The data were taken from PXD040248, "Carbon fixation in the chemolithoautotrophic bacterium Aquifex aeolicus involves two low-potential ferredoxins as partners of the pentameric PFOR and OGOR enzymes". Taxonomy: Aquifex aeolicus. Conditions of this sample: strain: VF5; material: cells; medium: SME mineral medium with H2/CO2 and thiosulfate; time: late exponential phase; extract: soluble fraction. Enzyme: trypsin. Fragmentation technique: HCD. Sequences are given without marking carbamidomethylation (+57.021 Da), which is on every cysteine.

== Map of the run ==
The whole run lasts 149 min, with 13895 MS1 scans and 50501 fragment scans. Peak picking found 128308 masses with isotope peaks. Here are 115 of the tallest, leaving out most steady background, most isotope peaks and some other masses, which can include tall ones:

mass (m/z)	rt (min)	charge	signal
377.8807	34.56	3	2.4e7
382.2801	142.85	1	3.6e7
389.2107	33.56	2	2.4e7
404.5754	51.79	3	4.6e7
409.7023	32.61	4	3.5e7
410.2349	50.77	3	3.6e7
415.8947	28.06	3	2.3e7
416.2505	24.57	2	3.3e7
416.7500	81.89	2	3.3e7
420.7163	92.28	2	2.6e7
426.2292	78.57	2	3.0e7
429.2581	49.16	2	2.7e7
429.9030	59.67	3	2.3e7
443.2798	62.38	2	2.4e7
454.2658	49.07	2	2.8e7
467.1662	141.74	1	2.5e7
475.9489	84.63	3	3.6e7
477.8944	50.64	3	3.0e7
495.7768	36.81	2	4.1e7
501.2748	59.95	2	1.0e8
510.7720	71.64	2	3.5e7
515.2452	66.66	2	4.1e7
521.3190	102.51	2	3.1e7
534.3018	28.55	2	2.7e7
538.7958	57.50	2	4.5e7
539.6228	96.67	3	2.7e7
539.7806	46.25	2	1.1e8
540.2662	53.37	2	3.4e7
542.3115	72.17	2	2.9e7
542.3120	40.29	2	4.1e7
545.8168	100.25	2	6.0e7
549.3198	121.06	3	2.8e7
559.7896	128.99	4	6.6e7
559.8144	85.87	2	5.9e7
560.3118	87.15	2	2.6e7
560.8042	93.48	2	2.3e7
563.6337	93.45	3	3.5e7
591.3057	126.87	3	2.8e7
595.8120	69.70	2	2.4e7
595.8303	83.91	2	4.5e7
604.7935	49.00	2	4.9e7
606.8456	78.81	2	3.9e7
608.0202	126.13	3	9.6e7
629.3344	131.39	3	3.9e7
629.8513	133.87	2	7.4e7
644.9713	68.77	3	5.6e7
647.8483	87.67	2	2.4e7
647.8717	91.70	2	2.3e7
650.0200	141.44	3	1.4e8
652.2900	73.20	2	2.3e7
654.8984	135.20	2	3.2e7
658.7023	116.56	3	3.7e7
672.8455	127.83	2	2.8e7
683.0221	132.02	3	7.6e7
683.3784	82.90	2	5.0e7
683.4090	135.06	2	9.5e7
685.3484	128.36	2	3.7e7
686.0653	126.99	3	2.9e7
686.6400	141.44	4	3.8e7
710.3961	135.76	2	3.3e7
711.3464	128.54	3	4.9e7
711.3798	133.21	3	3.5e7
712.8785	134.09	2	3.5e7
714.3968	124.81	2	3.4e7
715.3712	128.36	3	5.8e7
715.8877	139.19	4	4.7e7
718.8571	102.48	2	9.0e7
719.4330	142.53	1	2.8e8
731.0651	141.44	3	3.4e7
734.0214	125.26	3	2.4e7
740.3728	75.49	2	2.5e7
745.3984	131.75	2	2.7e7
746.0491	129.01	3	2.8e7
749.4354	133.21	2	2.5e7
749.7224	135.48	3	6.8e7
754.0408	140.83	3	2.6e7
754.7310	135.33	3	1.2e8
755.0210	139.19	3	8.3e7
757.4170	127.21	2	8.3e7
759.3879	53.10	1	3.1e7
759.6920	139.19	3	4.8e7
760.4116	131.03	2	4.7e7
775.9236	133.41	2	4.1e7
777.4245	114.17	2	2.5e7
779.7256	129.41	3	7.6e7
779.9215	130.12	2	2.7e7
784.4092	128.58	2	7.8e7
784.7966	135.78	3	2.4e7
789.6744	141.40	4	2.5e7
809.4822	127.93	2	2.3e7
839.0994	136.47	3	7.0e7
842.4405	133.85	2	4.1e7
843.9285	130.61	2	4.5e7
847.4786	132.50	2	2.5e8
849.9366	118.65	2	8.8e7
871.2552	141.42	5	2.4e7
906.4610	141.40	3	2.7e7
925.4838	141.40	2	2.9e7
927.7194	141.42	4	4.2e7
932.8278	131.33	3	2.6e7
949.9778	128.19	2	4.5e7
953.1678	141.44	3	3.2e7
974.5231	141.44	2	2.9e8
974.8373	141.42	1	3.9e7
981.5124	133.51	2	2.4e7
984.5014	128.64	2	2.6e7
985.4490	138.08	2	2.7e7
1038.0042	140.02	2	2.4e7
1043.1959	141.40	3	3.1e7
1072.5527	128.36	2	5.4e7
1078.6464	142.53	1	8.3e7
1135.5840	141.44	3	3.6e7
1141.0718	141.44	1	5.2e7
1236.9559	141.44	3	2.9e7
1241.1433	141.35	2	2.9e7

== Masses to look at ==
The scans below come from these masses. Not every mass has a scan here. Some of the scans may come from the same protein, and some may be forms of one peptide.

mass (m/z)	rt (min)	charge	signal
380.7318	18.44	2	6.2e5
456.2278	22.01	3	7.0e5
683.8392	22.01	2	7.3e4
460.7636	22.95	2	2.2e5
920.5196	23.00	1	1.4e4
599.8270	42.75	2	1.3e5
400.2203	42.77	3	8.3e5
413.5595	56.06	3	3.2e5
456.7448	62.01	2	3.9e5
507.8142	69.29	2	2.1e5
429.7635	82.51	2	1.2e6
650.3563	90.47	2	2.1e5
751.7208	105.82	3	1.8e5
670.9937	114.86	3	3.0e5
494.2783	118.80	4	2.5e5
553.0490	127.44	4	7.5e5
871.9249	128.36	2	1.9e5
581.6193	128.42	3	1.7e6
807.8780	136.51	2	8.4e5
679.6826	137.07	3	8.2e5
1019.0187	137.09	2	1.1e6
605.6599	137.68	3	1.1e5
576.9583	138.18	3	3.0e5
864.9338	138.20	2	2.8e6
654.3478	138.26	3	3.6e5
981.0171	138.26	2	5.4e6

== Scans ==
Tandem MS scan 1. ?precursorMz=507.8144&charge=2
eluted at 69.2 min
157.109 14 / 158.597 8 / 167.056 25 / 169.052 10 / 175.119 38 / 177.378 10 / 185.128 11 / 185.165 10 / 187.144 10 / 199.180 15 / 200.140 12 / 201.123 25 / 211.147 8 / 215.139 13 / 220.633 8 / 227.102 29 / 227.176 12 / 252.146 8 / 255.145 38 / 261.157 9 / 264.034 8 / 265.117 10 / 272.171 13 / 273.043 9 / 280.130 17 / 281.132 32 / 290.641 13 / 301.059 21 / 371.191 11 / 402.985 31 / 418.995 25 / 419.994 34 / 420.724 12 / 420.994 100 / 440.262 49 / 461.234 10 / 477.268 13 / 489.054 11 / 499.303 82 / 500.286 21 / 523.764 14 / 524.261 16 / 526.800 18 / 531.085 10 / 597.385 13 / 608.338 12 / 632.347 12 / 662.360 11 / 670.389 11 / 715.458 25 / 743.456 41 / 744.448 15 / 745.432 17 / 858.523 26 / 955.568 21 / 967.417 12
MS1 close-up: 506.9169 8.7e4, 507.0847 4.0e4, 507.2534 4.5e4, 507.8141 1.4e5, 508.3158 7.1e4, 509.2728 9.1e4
Peptide call: RLIVGGFPR
Chance of being right: 99%
Alternatives: n/a
Ions assigned: 499.30 is precursor-NH3++, 743.46 is b7+, 175.12 is y1+, 255.15 is y2-NH3+, 858.52 is y8+, 715.46 is a7+, 745.43 is y7+, 157.11 is y1-H2O+, 272.17 is y2+, 632.35 is y6+

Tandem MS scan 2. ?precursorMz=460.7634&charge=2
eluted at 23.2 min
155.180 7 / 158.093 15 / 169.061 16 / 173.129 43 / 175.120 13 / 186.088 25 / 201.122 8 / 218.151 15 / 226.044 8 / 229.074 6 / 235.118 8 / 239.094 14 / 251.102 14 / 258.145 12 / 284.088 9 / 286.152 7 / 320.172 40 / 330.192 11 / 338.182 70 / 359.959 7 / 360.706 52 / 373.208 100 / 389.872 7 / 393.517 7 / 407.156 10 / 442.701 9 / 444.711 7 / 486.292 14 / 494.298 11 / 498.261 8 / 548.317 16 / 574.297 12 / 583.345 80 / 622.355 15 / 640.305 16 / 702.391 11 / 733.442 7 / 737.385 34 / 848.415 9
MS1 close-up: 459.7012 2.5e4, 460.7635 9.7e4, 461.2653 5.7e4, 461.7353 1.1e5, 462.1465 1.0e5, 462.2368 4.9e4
Peptide call: SLHPLPEK
Chance of being right: 99%
Alternatives: n/a
Ions assigned: 373.21 is y3+, 583.35 is y5+, 338.18 is b3+, 360.71 is y6++, 173.13 is a2+, 320.17 is b3-H2O+, 548.32 is b5+, 486.29 is y4+, 258.15 is y2-H2O+, 702.39 is y6-H2O+, 235.12 is internal-HP, 201.12 is b2+

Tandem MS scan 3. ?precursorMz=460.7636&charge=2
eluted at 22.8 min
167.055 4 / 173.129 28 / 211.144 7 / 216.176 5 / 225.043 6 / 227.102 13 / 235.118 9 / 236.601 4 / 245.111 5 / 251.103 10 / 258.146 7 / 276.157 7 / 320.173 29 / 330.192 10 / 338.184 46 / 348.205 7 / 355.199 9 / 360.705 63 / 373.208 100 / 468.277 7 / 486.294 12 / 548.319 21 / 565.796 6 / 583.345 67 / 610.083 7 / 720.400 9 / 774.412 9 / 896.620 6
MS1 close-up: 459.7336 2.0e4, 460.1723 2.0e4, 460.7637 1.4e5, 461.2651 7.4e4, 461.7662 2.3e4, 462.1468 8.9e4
The same precursor as scan 2 and at about the same time. Shared peaks include scan 2's b3+, b5+, y3+, y4+, y5+ and y6++.
Peptide call: SLHPLPEK
Chance of being right: 99%
Alternatives: n/a
Ions assigned: 373.21 is y3+, 583.35 is y5+, 360.71 is y6++, 338.18 is b3+, 320.17 is b3-H2O+, 173.13 is a2+, 548.32 is b5+, 227.10 is internal-PE, 486.29 is y4+, 355.20 is y3-H2O+, 774.41 is b7+, 235.12 is internal-HP, 720.40 is y6+, 276.16 is y2+, 348.21 is internal-LHP, 258.15 is y2-H2O+, 211.14 is internal-PL, 468.28 is y4-H2O+

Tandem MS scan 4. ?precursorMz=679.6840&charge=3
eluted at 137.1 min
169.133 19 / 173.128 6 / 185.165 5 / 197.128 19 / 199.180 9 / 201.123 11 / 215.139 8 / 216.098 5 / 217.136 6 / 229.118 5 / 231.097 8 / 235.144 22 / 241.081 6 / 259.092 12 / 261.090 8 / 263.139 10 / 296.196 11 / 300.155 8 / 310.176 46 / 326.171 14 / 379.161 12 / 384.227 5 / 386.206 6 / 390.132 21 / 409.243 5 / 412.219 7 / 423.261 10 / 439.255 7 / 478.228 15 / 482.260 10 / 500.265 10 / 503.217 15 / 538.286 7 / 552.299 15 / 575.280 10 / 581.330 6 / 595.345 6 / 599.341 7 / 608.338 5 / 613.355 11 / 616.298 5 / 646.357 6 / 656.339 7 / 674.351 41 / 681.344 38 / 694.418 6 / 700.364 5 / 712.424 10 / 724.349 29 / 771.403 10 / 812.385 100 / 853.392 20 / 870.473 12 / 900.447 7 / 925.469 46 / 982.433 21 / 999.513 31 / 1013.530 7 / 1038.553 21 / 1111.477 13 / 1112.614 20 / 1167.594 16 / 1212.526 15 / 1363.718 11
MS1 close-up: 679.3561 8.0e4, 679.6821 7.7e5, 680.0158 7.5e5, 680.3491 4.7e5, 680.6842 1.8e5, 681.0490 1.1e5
Peptide call: LSLVEAVLTEEEGEEVYK
Chance of being right: 99%
Alternatives: n/a
Ions assigned: 310.18 is y2+, 724.35 is y6+, 982.43 is y8+, 853.39 is y7+, 1212.53 is y10+, 1111.48 is y9+, 613.36 is b6+, 201.12 is b2+, 296.20 is b3-H2O+, 712.42 is b7+, 575.28 is y15+++, 300.16 is internal-VEA, 538.29 is y4+, 173.13 is a2+, 595.35 is b6-H2O+, 694.42 is b7-H2O+, 409.24 is y3+

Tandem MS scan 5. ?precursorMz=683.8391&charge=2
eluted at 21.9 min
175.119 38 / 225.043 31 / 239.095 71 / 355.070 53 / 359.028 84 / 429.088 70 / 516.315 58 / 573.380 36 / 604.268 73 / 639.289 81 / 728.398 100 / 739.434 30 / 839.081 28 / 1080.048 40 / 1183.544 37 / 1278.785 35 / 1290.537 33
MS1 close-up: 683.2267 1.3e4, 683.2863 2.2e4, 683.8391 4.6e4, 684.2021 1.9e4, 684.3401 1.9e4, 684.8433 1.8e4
Peptide call: THREDPDLVER
Chance of being right: 90%
Alternatives: n/a
Ions assigned: 728.40 is y6+, 639.29 is b5+, 516.32 is y4+, 175.12 is y1+

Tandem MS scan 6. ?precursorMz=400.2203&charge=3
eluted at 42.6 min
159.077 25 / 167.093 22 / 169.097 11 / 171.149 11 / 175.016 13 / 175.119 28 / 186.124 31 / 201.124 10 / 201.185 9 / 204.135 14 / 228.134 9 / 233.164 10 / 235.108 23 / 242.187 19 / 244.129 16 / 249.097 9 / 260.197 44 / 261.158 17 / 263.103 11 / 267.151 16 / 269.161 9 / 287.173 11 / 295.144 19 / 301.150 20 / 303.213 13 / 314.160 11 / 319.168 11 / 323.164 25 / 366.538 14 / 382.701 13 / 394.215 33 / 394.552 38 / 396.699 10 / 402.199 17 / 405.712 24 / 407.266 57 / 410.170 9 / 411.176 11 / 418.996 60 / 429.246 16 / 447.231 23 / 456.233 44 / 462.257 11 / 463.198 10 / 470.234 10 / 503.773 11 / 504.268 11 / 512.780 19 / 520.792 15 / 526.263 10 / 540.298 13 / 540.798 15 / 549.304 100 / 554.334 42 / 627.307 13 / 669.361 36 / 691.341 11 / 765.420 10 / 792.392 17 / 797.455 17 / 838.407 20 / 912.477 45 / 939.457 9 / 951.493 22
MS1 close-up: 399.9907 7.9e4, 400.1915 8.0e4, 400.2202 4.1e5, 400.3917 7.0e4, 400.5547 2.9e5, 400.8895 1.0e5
Peptide call: TGKDKDFFLK
Chance of being right: 99%
Alternatives: n/a
Ions assigned: 549.30 is y9++, 407.27 is y3+, 912.48 is y7+, 260.20 is y2+, 554.33 is y4+, 394.55 is precursor-H2O+++ isotope, 669.36 is y5+, 394.22 is precursor-H2O+++, 186.12 is internal-GK, 159.08 is b2+, 323.16 is b6++, 235.11 is internal-DF-CO, 301.15 is internal-GKD, 295.14 is internal-FF, 242.19 is y2-H2O+, 797.46 is y6+, 402.20 is b4+, 792.39 is b7+, 261.16 is internal-FL, 267.15 is internal-FF-CO, 429.25 is internal-GKDK, 244.13 is internal-KD, 540.80 is y9-H2O++ isotope, 520.79 is y8++, 204.14 is y3++, 366.54 is y9+++, 540.30 is y9-H2O++, 627.31 is b6-H2O+, 263.10 is internal-DF, 287.17 is b3+, 314.16 is b6-H2O++, 233.16 is internal-FL-CO, 396.70 is b7++, 470.23 is b8++, 939.46 is b8+, 410.17 is internal-DFF, 269.16 is b3-H2O+

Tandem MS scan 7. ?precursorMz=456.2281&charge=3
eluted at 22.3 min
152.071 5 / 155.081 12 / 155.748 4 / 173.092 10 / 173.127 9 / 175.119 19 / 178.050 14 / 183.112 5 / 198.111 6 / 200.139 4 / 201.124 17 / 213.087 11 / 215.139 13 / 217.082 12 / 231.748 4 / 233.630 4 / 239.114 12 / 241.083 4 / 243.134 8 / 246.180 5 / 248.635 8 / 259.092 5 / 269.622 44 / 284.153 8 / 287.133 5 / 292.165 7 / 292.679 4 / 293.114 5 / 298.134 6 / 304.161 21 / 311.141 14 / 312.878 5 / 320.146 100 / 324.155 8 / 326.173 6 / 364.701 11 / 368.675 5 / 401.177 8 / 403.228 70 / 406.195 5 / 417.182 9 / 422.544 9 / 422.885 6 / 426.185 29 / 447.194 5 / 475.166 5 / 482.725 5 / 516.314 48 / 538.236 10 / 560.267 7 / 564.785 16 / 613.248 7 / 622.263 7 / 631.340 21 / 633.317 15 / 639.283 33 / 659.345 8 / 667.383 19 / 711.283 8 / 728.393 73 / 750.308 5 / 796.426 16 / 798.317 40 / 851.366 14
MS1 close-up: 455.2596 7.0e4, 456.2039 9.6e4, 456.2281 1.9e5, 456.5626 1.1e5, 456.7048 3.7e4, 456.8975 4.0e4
Same neutral mass as scan 5, at another charge and at about the same time. The peaks in common include that scan's b5+, y1+, y4+ and y6+.
Peptide call: THREDPDLVER
Chance of being right: 99%
Alternatives: n/a
Ions assigned: 320.15 is b5++, 728.39 is y6+, 403.23 is y3+, 516.31 is y4+, 639.28 is b5+, 426.19 is b7++, 304.16 is y2+, 631.34 is y5+, 175.12 is y1+, 564.79 is y9++, 633.32 is y10++, 851.37 is b7+, 311.14 is b5-H2O++, 239.11 is b2+, 364.70 is y6++, 213.09 is internal-DP, 538.24 is internal-HRED, 417.18 is b7-H2O++, 422.54 is y10+++, 401.18 is internal-RED, 622.26 is b5-NH3+, 198.11 is b3++, 326.17 is internal-PDL, 287.13 is y2-NH3+, 482.73 is b8++, 368.68 is b6++

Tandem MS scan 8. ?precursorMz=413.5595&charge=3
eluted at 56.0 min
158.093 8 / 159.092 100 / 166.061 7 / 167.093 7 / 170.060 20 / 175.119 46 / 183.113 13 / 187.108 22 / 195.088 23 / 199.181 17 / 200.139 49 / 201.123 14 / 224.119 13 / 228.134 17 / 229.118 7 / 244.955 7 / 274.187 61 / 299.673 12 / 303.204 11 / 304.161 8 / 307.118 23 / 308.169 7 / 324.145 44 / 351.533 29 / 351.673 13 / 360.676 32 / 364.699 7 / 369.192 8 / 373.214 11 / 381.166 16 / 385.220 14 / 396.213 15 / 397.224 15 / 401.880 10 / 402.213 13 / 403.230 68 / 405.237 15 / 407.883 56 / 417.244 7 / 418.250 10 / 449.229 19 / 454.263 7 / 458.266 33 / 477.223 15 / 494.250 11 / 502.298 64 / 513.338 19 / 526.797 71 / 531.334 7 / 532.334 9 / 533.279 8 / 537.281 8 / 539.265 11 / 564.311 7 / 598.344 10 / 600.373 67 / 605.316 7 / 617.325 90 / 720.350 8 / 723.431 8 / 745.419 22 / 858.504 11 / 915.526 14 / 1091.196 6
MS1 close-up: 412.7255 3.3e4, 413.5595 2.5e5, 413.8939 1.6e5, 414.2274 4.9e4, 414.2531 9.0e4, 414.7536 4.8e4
Peptide call: WHGLKDVEVR
Chance of being right: 75%
Alternatives: WHGIKDVEVR 25%
I/L variants: identical fragment masses.
Ions assigned, taking the likeliest candidate: 159.09 is imm. W, 617.33 is y5+, 526.80 is y9++, 403.23 is y3+, 502.30 is y4+, 274.19 is y2+, 407.88 is precursor-NH3+++, 175.12 is y1+, 324.15 is b2+, 458.27 is y8++, 360.68 is b6-NH3++, 351.53 is y9+++, 195.09 is internal-HG, 745.42 is y6+, 381.17 is b3+, 385.22 is y3-H2O+, 915.53 is y8+, 201.12 is internal-VE-CO, 858.50 is y7+, 373.21 is y6++, 494.25 is b4+, 158.09 is y1-NH3+, 369.19 is b6++, 720.35 is b6-NH3+, 364.70 is y6-NH3++, 167.09 is internal-HG-CO, 605.32 is b5-NH3+, 229.12 is internal-VE

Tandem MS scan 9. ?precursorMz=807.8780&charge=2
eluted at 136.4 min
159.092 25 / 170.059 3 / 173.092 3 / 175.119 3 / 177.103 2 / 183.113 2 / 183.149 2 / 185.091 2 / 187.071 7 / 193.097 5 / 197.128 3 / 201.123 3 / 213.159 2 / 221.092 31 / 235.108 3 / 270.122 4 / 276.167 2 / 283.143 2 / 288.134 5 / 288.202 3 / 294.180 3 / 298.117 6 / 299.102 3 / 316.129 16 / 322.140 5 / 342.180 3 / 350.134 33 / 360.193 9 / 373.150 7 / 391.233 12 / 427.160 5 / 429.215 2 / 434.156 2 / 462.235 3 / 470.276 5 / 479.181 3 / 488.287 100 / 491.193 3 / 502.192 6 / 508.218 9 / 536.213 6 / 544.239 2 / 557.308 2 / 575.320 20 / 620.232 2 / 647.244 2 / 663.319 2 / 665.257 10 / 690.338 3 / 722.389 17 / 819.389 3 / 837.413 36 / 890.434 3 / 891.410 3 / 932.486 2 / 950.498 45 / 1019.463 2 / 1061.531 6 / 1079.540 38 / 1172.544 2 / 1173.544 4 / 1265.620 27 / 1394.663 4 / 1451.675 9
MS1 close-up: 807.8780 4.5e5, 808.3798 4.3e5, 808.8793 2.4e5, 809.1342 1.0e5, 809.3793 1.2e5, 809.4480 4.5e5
Peptide call: YGEWELDFSPPFK
Chance of being right: 99%
Alternatives: n/a
Ions assigned: 488.29 is y4+, 950.50 is y8+, 1079.54 is y9+, 837.41 is y7+, 350.13 is b3+, 221.09 is b2+, 1265.62 is y10+, 159.09 is imm. W, 575.32 is y5+, 722.39 is y6+, 316.13 is internal-EW, 391.23 is y3+, 665.26 is b5+, 1451.68 is y12+, 508.22 is a4+, 187.07 is internal-GE, 373.15 is internal-GEW, 298.12 is internal-EW-H2O, 536.21 is b4+, 502.19 is internal-GEWE, 1061.53 is y9-H2O+, 193.10 is a2+, 470.28 is y4-H2O+, 288.13 is internal-EW-CO, 322.14 is a3+, 1394.66 is y11+, 294.18 is y2+, 235.11 is internal-FS, 342.18 is internal-PPF, 429.22 is internal-WEL, 557.31 is y5-H2O+, 544.24 is internal-WELD, 185.09 is internal-SP, 647.24 is b5-H2O+, 932.49 is y8-H2O+

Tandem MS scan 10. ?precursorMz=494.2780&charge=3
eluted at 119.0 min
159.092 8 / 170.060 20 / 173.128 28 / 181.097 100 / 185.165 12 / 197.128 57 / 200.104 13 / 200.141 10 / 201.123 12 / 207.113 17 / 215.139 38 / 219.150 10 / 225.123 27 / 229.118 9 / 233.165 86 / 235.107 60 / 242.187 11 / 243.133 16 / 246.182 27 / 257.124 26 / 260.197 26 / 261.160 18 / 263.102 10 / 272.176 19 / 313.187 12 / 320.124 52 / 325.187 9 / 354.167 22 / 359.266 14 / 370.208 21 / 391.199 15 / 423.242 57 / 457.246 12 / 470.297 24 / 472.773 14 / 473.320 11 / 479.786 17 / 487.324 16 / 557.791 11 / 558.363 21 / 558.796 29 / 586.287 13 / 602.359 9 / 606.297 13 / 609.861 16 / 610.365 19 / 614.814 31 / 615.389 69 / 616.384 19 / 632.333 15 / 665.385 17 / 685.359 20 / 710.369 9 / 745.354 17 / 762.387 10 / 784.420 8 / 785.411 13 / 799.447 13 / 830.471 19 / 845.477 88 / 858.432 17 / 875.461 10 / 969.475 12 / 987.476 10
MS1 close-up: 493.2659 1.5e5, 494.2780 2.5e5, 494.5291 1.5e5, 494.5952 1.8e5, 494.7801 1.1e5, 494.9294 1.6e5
Peptide call: DFFLKDLEGLRK
Chance of being right: 60%
Alternatives: something else 40%
Ions assigned: 235.11 is a2+, 610.37 is y10++ isotope, 830.47 is y7+, 479.79 is y8++, 609.86 is y10++, 473.32 is y4+, 200.14 is y3-NH3++, 263.10 is b2+, 602.36 is y5+

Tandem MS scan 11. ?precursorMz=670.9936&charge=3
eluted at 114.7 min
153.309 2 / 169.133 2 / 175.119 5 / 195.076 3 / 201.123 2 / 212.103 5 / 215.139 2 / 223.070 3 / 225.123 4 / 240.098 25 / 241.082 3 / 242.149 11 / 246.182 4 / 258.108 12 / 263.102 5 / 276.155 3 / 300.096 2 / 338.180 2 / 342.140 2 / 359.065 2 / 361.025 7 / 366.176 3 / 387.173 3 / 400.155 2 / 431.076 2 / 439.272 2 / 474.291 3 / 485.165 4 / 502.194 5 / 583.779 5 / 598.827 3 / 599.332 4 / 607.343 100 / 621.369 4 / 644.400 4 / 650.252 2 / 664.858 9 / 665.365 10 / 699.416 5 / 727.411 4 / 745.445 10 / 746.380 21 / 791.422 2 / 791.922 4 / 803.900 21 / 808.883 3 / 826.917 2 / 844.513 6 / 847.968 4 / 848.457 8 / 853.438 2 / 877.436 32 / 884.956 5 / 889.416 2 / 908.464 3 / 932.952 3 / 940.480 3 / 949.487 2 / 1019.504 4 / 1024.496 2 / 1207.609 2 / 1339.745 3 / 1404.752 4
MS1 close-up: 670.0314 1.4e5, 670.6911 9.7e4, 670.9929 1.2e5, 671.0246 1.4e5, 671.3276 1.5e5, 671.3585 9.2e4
Peptide call: EQFDYDPNFRPVSLAGR
Chance of being right: 90%
Alternatives: n/a
Ions assigned: 607.34 is y11++, 877.44 is y15++, 240.10 is b2-H2O+, 746.38 is y13++, 803.90 is y14++, 258.11 is b2+, 242.15 is internal-LAG, 665.37 is y12++ isotope, 664.86 is y12++, 212.10 is internal-PN, 699.42 is y7+, 502.19 is b4-H2O+, 175.12 is y1+, 263.10 is internal-FD, 599.33 is y11-NH3++ isotope, 241.08 is b2-NH3+, 598.83 is y11-NH3++, 932.95 is y16-NH3++, 201.12 is internal-SL

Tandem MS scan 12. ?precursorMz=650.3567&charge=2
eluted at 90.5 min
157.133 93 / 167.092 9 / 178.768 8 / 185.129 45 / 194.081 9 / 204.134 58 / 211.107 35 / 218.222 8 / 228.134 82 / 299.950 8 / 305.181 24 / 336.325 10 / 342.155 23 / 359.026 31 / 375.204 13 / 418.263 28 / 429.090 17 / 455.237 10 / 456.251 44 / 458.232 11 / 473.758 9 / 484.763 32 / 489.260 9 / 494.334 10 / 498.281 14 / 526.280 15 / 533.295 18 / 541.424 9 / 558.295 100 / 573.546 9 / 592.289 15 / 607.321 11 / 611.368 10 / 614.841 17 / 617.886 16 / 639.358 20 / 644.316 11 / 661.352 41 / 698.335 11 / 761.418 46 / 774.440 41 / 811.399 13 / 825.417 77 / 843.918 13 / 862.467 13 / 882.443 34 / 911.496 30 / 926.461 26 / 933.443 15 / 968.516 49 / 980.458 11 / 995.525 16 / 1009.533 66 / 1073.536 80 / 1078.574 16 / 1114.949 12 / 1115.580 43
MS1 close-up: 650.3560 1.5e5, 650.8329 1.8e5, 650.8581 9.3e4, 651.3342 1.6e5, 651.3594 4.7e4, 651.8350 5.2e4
Peptide call: AIFGHIQDLTGK
Chance of being right: 75%
Alternatives: ALFGHLQDLTGK 25%
I/L variants: identical fragment masses.
Ions assigned, taking the likeliest candidate: 558.30 is y10++, 157.13 is a2+, 204.13 is y2+, 968.52 is y9+, 185.13 is b2+, 456.25 is y8++, 1115.58 is y10+, 774.44 is y7+, 661.35 is y6+, 882.44 is b8+, 484.76 is y9++, 911.50 is y8+, 418.26 is y4+, 305.18 is y3+, 342.16 is internal-FGH, 639.36 is b6+, 533.30 is y5+, 614.84 is y11++, 995.53 is b9+, 1078.57 is b10-H2O+, 526.28 is b5+, 498.28 is a5+, 375.20 is b7-H2O++, 644.32 is y6-NH3+, 611.37 is a6+, 455.24 is internal-IFGH, 489.26 is b9-H2O++

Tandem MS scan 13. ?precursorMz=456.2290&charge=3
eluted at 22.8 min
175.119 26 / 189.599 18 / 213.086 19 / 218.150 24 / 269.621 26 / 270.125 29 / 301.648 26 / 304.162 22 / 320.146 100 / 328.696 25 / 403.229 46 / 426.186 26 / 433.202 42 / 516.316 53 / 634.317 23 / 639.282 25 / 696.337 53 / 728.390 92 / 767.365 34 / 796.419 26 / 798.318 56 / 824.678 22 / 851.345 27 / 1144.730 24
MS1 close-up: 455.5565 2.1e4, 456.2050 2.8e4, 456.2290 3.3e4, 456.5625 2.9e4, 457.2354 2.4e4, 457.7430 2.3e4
The same neutral mass as scan 5, in a different charge state. Recurring here: that scan's b5+, y1+, y4+ and y6+.
Peptide call: THREDPDLVER
Chance of being right: 99%
Alternatives: n/a
Ions assigned: 320.15 is b5++, 728.39 is y6+, 516.32 is y4+, 403.23 is y3+, 175.12 is y1+, 426.19 is b7++, 639.28 is b5+, 304.16 is y2+, 213.09 is internal-DP, 189.60 is b3-NH3++

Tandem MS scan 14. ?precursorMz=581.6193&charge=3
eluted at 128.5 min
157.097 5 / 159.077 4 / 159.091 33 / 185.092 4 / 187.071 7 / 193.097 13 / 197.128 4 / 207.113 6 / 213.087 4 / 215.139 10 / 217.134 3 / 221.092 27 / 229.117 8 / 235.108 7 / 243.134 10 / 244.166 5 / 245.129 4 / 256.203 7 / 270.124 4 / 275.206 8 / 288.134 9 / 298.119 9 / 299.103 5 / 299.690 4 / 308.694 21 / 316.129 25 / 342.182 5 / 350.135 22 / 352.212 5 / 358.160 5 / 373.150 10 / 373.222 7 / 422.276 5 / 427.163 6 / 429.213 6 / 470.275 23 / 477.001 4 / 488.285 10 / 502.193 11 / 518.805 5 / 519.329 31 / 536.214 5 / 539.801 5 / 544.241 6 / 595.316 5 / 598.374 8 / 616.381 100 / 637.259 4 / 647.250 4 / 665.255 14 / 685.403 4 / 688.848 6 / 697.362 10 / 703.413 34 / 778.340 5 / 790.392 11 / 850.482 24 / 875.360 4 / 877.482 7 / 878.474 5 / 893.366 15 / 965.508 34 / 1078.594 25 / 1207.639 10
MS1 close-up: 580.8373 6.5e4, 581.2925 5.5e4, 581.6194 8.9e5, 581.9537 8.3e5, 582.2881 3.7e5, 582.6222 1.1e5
Relative to scan 9, this peptide measures about 128.09 Da heavier. Shared peaks include that scan's b2+, b3+, b4+ and b5+. Shifted by that mass: scan 9's y2+ to 422.28 (y3+ here), y3+ to 519.33 (y4+ here), y4+ to 616.38 (y5+ here), y5+ to 703.41 (y6+ here), y6+ to 850.48 (y7+ here).
Peptide call: YGEWELDFSPPFKK
Chance of being right: 99%
Alternatives: n/a
Ions assigned: 616.38 is y5+, 703.41 is y6+, 965.51 is y8+, 159.09 is imm. W, 519.33 is y4+, 221.09 is b2+, 316.13 is internal-EW, 1078.59 is y9+, 850.48 is y7+, 470.28 is internal-PPFK, 350.14 is b3+, 308.69 is y5++, 893.37 is b7+, 665.26 is b5+, 193.10 is a2+, 790.39 is y13++, 502.19 is internal-GEWE, 1207.64 is y10+, 243.13 is internal-EL, 697.36 is y11++, 215.14 is internal-EL-CO, 373.15 is internal-GEW, 298.12 is internal-EW-H2O, 288.13 is internal-EW-CO, 229.12 is internal-LD, 275.21 is y2+, 187.07 is internal-GE, 373.22 is internal-PFK, 235.11 is internal-FS, 207.11 is internal-FS-CO, 688.85 is y11-NH3++, 544.24 is internal-WELD, 429.21 is internal-WEL, 352.21 is y6++, 422.28 is y3+, 358.16 is internal-ELD, 778.34 is b6+, 595.32 is y10-H2O++, 539.80 is y9++, 157.10 is internal-SP-CO, 536.21 is b4+, 342.18 is internal-PPF, 159.08 is internal-GE-CO, 637.26 is a5+, 245.13 is internal-PF, 647.25 is b5-H2O+, 685.40 is y6-H2O+, 185.09 is internal-SP, 875.36 is b7-H2O+, 217.13 is internal-PF-CO

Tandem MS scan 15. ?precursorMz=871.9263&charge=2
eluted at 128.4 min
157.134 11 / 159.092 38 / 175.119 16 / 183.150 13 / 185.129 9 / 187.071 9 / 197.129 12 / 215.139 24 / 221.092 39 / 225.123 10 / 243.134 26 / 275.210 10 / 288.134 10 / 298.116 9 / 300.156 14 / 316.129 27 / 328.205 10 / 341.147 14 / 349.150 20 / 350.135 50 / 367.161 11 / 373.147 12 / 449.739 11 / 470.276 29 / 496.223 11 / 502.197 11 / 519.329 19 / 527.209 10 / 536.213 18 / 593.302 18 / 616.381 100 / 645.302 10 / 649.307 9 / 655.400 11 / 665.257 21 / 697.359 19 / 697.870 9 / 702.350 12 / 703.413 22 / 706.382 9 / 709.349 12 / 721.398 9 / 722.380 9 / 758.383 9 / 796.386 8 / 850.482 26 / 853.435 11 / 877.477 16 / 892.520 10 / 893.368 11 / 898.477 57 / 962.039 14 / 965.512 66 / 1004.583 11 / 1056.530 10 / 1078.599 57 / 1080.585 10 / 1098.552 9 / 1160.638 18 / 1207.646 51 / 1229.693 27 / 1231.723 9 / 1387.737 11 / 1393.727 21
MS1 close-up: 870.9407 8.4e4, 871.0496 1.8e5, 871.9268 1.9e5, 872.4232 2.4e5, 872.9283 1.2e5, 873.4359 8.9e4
Same neutral mass as scan 14, at another charge and at about the same time. Shared peaks include that scan's y4+, y5+, y6+, y7+, y8+, y9+, y10+ and y11++.
Peptide call: YGEWELDFSPPFKK
Chance of being right: 99%
Alternatives: n/a
Ions assigned: 616.38 is y5+, 965.51 is y8+, 1078.60 is y9+, 1207.65 is y10+, 350.14 is b3+, 221.09 is b2+, 159.09 is imm. W, 470.28 is internal-PPFK, 316.13 is internal-EW, 243.13 is internal-EL, 850.48 is y7+, 215.14 is internal-EL-CO, 703.41 is y6+, 1393.73 is y11+, 665.26 is b5+, 519.33 is y4+, 697.36 is y11++, 536.21 is b4+, 502.20 is internal-GEWE, 893.37 is b7+, 288.13 is internal-EW-CO, 225.12 is internal-EL-H2O, 275.21 is y2+, 187.07 is internal-GE, 298.12 is internal-EW-H2O

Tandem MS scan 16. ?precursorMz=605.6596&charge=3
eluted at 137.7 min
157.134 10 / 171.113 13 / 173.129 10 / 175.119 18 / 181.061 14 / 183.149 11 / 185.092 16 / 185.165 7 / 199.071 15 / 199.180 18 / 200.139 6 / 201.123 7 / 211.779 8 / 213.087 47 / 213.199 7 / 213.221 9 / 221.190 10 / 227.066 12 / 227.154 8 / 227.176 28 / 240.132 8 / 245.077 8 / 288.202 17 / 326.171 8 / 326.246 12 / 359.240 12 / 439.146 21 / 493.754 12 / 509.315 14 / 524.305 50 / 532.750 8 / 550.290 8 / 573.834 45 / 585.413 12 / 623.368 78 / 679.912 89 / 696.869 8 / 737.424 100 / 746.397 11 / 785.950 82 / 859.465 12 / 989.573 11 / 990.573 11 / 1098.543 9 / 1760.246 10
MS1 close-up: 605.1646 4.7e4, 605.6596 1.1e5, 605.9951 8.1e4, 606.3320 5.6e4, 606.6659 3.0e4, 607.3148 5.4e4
Peptide call: EDPDLVERFELIIAR
Chance of being right: 99%
Alternatives: n/a
Ions assigned: 737.42 is y12++, 679.91 is y11++, 785.95 is y13++, 623.37 is y10++, 524.31 is y13+++, 213.09 is internal-DP, 573.83 is y9++, 227.18 is internal-LI, 439.15 is b4-H2O+, 199.18 is internal-LI-CO, 175.12 is y1+, 185.09 is internal-DP-CO, 509.32 is y8++, 359.24 is y3+, 585.41 is y5+, 227.07 is b2-H2O+, 326.17 is internal-PDL, 245.08 is b2+

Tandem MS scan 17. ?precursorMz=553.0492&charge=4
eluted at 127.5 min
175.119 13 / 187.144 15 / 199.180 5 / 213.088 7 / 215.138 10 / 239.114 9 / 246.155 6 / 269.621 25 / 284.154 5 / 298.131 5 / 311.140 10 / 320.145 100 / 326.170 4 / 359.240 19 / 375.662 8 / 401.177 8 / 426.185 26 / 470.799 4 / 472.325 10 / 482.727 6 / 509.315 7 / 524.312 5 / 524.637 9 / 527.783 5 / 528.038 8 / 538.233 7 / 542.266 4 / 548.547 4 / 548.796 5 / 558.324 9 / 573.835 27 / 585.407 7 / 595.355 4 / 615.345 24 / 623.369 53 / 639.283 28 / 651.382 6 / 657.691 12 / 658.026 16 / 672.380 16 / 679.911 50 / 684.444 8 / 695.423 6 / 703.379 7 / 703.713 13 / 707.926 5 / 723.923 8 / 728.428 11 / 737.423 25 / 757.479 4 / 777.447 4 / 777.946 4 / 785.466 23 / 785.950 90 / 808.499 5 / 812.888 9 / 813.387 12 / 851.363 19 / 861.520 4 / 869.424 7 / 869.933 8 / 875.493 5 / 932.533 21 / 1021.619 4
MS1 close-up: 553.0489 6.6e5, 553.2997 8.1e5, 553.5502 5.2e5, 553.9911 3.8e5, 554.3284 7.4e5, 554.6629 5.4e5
Compared with scan 16, this peptide measures about 394.21 Da heavier. Shared peaks include scan 16's y3+, y5+, y8++, y9++, y10++, y11++, y12++ and y13++. Moved by the same mass: scan 16's b2+ to 639.28 (b5+ here).
Peptide call: THREDPDLVERFELIIAR
Chance of being right: 99%
Alternatives: n/a
Ions assigned: 320.15 is b5++, 785.95 is y13++, 623.37 is y10++, 679.91 is y11++, 639.28 is b5+, 573.84 is y9++, 426.19 is b7++, 737.42 is y12++, 359.24 is y3+, 851.36 is b7+, 658.03 is y16+++ isotope, 175.12 is y1+, 703.71 is y17+++ isotope, 813.39 is b13++ isotope, 657.69 is y16+++, 311.14 is b5-H2O++, 472.33 is y4+, 239.11 is b2+, 812.89 is b13++, 401.18 is internal-RED, 528.04 is y17++++ isotope, 869.93 is b14++ isotope, 703.38 is y17+++, 213.09 is internal-DP, 585.41 is y5+, 869.42 is b14++, 538.23 is internal-HRED, 509.32 is y8++, 482.73 is b8++, 246.16 is y2+, 527.78 is y17++++, 548.80 is precursor-NH3++++, 548.55 is precursor-H2O++++, 542.27 is b13+++, 861.52 is y7+, 326.17 is internal-PDL

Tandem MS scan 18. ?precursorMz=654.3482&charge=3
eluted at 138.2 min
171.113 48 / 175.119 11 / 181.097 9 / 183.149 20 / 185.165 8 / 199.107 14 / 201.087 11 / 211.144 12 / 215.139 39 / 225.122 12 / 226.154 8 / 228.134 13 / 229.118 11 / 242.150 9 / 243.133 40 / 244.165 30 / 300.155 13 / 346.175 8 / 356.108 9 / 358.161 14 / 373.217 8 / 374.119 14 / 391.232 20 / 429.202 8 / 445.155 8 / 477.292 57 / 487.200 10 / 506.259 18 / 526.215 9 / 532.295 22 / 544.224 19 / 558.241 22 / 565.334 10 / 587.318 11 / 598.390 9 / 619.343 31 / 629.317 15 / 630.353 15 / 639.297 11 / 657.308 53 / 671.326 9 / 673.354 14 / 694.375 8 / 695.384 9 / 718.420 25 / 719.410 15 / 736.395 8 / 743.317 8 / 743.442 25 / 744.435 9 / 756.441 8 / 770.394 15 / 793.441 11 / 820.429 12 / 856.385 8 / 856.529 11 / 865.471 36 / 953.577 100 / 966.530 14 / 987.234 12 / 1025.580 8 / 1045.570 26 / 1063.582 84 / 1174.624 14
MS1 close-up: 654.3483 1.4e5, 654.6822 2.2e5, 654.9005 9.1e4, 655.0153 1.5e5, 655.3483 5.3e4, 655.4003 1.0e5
Peptide call: VAEEDLIQPTFVIDFPK
Chance of being right: 99%
Alternatives: n/a
Ions assigned: 1063.58 is y9+, 657.31 is b6+, 171.11 is b2+, 619.34 is y5+, 244.17 is y2+, 1045.57 is y9-H2O+, 718.42 is y6+, 532.30 is y9++, 391.23 is y3+, 544.22 is b5+, 506.26 is y4+, 770.39 is b7+, 629.32 is a6+, 673.35 is internal-PTFVID, 358.16 is internal-EDL, 199.11 is internal-PT, 966.53 is y8+, 1174.62 is y10-NH3+, 374.12 is internal-EED, 300.16 is b3+, 229.12 is internal-DL, 587.32 is y10-H2O++, 639.30 is b6-H2O+, 201.09 is internal-AE, 487.20 is internal-EEDL, 181.10 is internal-PT-H2O, 242.15 is internal-IQ, 526.22 is b5-H2O+, 356.11 is internal-EED-H2O, 429.20 is b4+, 226.15 is y2-H2O+, 445.16 is internal-AEED, 346.18 is internal-PTF
Probable second peptide in the scan: ELLPILEQVVR/2 at m/z 654.90, with 175.12 is y1+, 243.13 is b2+, 630.35 is y5+, 743.44 is y6+, 856.53 is y7+, 953.58 is y8+

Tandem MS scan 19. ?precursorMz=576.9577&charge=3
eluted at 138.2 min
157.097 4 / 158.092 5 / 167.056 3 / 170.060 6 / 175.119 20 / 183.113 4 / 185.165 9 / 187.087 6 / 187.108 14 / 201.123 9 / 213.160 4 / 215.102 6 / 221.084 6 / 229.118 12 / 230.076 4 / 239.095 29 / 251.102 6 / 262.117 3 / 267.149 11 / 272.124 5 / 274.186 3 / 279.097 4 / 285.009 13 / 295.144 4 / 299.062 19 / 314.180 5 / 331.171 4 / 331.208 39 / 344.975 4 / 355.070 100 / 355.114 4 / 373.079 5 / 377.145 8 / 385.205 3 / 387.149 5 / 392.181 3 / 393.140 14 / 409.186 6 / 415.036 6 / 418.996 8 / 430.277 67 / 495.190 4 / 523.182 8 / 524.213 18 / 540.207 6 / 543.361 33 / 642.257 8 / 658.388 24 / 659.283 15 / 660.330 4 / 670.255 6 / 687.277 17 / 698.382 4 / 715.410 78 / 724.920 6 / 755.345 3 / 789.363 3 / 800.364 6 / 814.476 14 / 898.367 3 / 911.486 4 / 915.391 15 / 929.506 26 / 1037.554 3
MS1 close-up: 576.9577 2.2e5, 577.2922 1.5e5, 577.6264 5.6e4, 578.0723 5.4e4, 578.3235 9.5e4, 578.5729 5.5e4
Peptide call: FFNDYIDVGDIVGVR
Chance of being right: 99%
Alternatives: n/a
Ions assigned: 715.41 is y7+, 430.28 is y4+, 331.21 is y3+, 543.36 is y5+, 929.51 is y9+, 658.39 is y6+, 175.12 is y1+, 524.21 is b4+, 687.28 is b5+, 915.39 is b7+, 659.28 is a5+, 814.48 is y8+, 187.11 is internal-DV-CO, 393.14 is internal-NDY, 229.12 is internal-ID, 267.15 is a2+, 185.17 is internal-IV-CO, 201.12 is internal-ID-CO, 377.15 is internal-FND, 251.10 is internal-DY-CO, 670.26 is b5-NH3+, 409.19 is b3+, 215.10 is internal-DV, 540.21 is internal-FNDY, 800.36 is b6+, 272.12 is internal-DVG, 314.18 is y3-NH3+, 158.09 is y1-NH3+, 387.15 is internal-DVGD, 911.49 is y9-H2O+, 157.10 is internal-VG, 295.14 is b2+, 698.38 is y7-NH3+, 279.10 is internal-DY, 230.08 is internal-ND, 213.16 is internal-IV, 898.37 is b7-NH3+, 385.21 is internal-IDVG, 392.18 is internal-DYI, 274.19 is y2+, 262.12 is internal-FN

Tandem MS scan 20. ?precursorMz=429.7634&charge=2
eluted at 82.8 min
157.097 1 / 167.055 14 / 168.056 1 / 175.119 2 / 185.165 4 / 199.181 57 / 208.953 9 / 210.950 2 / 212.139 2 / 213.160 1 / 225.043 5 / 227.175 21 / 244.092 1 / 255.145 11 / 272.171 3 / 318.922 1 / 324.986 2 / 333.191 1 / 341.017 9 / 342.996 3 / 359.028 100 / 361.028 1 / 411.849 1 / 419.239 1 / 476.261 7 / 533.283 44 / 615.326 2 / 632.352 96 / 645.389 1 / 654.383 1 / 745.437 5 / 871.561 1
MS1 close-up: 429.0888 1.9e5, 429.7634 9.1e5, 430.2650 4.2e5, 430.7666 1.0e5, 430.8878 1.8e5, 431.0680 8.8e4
Against scan 1, the neutral mass is about 156.10 Da lighter. The peaks in common include that scan's y1+, y2+, y6+ and y7+.
Peptide call: LIVGGFPR
Chance of being right: 99%
Alternatives: n/a
Ions assigned: 632.35 is y6+, 199.18 is a2+, 533.28 is y5+, 227.18 is b2+, 255.15 is y2-NH3+, 476.26 is y4+, 745.44 is y7+, 185.17 is internal-IV-CO, 272.17 is y2+, 175.12 is y1+, 615.33 is y6-NH3+, 157.10 is internal-VG, 419.24 is y3+, 213.16 is internal-IV

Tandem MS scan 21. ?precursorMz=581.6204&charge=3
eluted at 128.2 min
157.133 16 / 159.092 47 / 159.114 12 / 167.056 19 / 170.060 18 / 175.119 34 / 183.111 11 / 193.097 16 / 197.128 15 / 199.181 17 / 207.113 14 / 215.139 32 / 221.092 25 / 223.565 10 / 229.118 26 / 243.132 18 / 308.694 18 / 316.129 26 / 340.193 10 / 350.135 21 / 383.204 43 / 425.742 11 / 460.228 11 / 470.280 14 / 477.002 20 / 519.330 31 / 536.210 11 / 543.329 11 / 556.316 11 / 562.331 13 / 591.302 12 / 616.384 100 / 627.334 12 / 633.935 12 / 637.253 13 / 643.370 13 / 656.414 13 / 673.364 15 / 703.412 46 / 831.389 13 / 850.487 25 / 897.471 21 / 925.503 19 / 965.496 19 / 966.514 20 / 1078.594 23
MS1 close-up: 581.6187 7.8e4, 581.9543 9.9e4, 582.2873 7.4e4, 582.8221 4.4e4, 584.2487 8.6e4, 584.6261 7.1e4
The same neutral mass as scan 15, at another charge and at about the same time. The peaks in common include that scan's b3+, b4+, y4+, y5+, y6+, y7+, y8+ and y9+.
Peptide call: YGEWELDFSPPFKK
Chance of being right: 99%
Alternatives: n/a
Ions assigned: 616.38 is y5+, 159.09 is imm. W, 703.41 is y6+, 215.14 is internal-EL-CO, 519.33 is y4+, 229.12 is internal-LD, 316.13 is internal-EW, 850.49 is y7+, 221.09 is b2+, 1078.59 is y9+, 350.14 is b3+, 965.50 is y8+, 308.69 is y5++, 243.13 is internal-EL, 193.10 is a2+, 536.21 is b4+, 425.74 is y7++

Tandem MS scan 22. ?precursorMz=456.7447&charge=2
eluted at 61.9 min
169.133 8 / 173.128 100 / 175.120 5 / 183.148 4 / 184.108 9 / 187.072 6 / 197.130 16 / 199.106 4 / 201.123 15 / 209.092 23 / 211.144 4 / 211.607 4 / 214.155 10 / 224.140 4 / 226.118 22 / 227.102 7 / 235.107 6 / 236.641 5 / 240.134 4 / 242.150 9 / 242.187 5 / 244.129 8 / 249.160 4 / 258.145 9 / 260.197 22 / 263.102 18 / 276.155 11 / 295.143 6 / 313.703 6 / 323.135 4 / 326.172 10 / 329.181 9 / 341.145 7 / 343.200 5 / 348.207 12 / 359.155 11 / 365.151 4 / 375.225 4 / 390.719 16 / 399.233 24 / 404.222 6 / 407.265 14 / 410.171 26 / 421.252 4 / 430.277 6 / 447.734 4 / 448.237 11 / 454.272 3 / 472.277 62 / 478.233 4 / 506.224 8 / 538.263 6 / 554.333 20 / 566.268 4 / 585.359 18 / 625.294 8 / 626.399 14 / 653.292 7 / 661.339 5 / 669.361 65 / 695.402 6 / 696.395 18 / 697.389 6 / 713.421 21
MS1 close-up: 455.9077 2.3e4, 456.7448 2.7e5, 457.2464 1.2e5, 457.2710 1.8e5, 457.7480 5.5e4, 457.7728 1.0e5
Relative to scan 6, this peptide measures about 286.16 Da lighter. Recurring here: scan 6's y2+, y3+, y4+ and y5+. Shifted by that mass: that scan's b7+ to 506.22 (b4+ here), b8+ to 653.29 (b5+ here).
Peptide call: DKDFFLK
Chance of being right: 99%
Alternatives: n/a
Ions assigned: 669.36 is y5+, 410.17 is internal-DFF, 399.23 is y6++, 226.12 is b2-H2O+, 260.20 is y2+, 554.33 is y4+, 390.72 is y6-NH3++, 407.27 is y3+, 359.16 is b3+, 625.29 is a5+, 506.22 is b4+, 244.13 is b2+, 341.15 is b3-H2O+, 653.29 is b5+, 227.10 is b2-NH3+, 538.26 is internal-KDFF, 242.19 is y2-H2O+, 478.23 is a4+
Probable second peptide in the scan: SLQIPVEK/2 at m/z 457.27, with 201.12 is b2+, 276.16 is y2+, 329.18 is b3+, 375.23 is y3+, 472.28 is y4+, 585.36 is y5+, 713.42 is y6+

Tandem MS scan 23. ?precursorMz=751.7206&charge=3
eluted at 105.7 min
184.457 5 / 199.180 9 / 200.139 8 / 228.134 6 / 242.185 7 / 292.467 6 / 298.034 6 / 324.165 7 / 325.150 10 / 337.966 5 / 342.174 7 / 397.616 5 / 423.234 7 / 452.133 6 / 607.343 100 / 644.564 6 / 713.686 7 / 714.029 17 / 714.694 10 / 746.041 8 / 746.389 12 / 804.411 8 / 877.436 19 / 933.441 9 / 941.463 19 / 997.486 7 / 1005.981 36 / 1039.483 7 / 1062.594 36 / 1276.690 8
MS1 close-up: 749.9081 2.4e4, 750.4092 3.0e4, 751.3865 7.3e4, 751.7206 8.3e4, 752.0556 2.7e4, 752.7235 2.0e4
Peptide call: IKEQFDYDPNFRPVSLAGR with an M+1 precursor
Chance of being right: 90%
Alternatives: n/a
Ions assigned: 607.34 is y11++, 1005.98 is y17++, 877.44 is y15++, 941.46 is y16++, 746.39 is y13++, 713.69 is y18+++, 242.19 is b2+, 1039.48 is b8+

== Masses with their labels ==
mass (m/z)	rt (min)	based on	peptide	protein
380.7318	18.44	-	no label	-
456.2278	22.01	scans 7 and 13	THREDPDLVER	lysS
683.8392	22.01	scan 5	THREDPDLVER	lysS
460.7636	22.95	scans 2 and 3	SLHPLPEK	lysS
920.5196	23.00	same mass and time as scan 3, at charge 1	SLHPLPEK	lysS
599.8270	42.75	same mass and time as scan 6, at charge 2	TGKDKDFFLK	lysS
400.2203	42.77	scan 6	TGKDKDFFLK	lysS
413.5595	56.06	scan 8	WHGLKDVEVR (I or L uncertain)	lysS
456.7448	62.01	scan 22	DKDFFLK	lysS
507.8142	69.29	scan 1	RLIVGGFPR	lysS
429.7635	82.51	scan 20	LIVGGFPR	lysS
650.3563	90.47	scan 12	AIFGHIQDLTGK (I or L uncertain)	lysS
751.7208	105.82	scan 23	IKEQFDYDPNFRPVSLAGR with an M+1 precursor	lysS
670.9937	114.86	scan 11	EQFDYDPNFRPVSLAGR	lysS
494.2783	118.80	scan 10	DFFLKDLEGLRK (uncertain)	lysS, if the peptide is right
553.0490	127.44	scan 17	THREDPDLVERFELIIAR	lysS
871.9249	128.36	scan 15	YGEWELDFSPPFKK	lysS
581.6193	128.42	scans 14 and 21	YGEWELDFSPPFKK	lysS
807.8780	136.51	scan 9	YGEWELDFSPPFK	lysS
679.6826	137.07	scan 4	LSLVEAVLTEEEGEEVYK	lysS
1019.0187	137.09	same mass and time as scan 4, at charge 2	LSLVEAVLTEEEGEEVYK	lysS
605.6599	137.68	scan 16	EDPDLVERFELIIAR	lysS
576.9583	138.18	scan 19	FFNDYIDVGDIVGVR	lysS
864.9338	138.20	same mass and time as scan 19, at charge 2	FFNDYIDVGDIVGVR	lysS
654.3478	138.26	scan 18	VAEEDLIQPTFVIDFPK	lysS
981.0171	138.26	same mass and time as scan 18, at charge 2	VAEEDLIQPTFVIDFPK	lysS

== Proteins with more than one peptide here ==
- Scans 1, 2, 3, 4, 5, 6, 7, 8, 9, 11, 12, 13, 14, 15, 16, 17, 18, 19, 20, 21, 22 and 23: 17 peptides of Lysine--tRNA ligase (lysS, O67258). These scans cover residues 123-159, 169-180, 197-211, 235-252, 332-340, 399-412, 423-432, 465-481 and 489-506 of its 597 residues. Scan 10 may belong here too.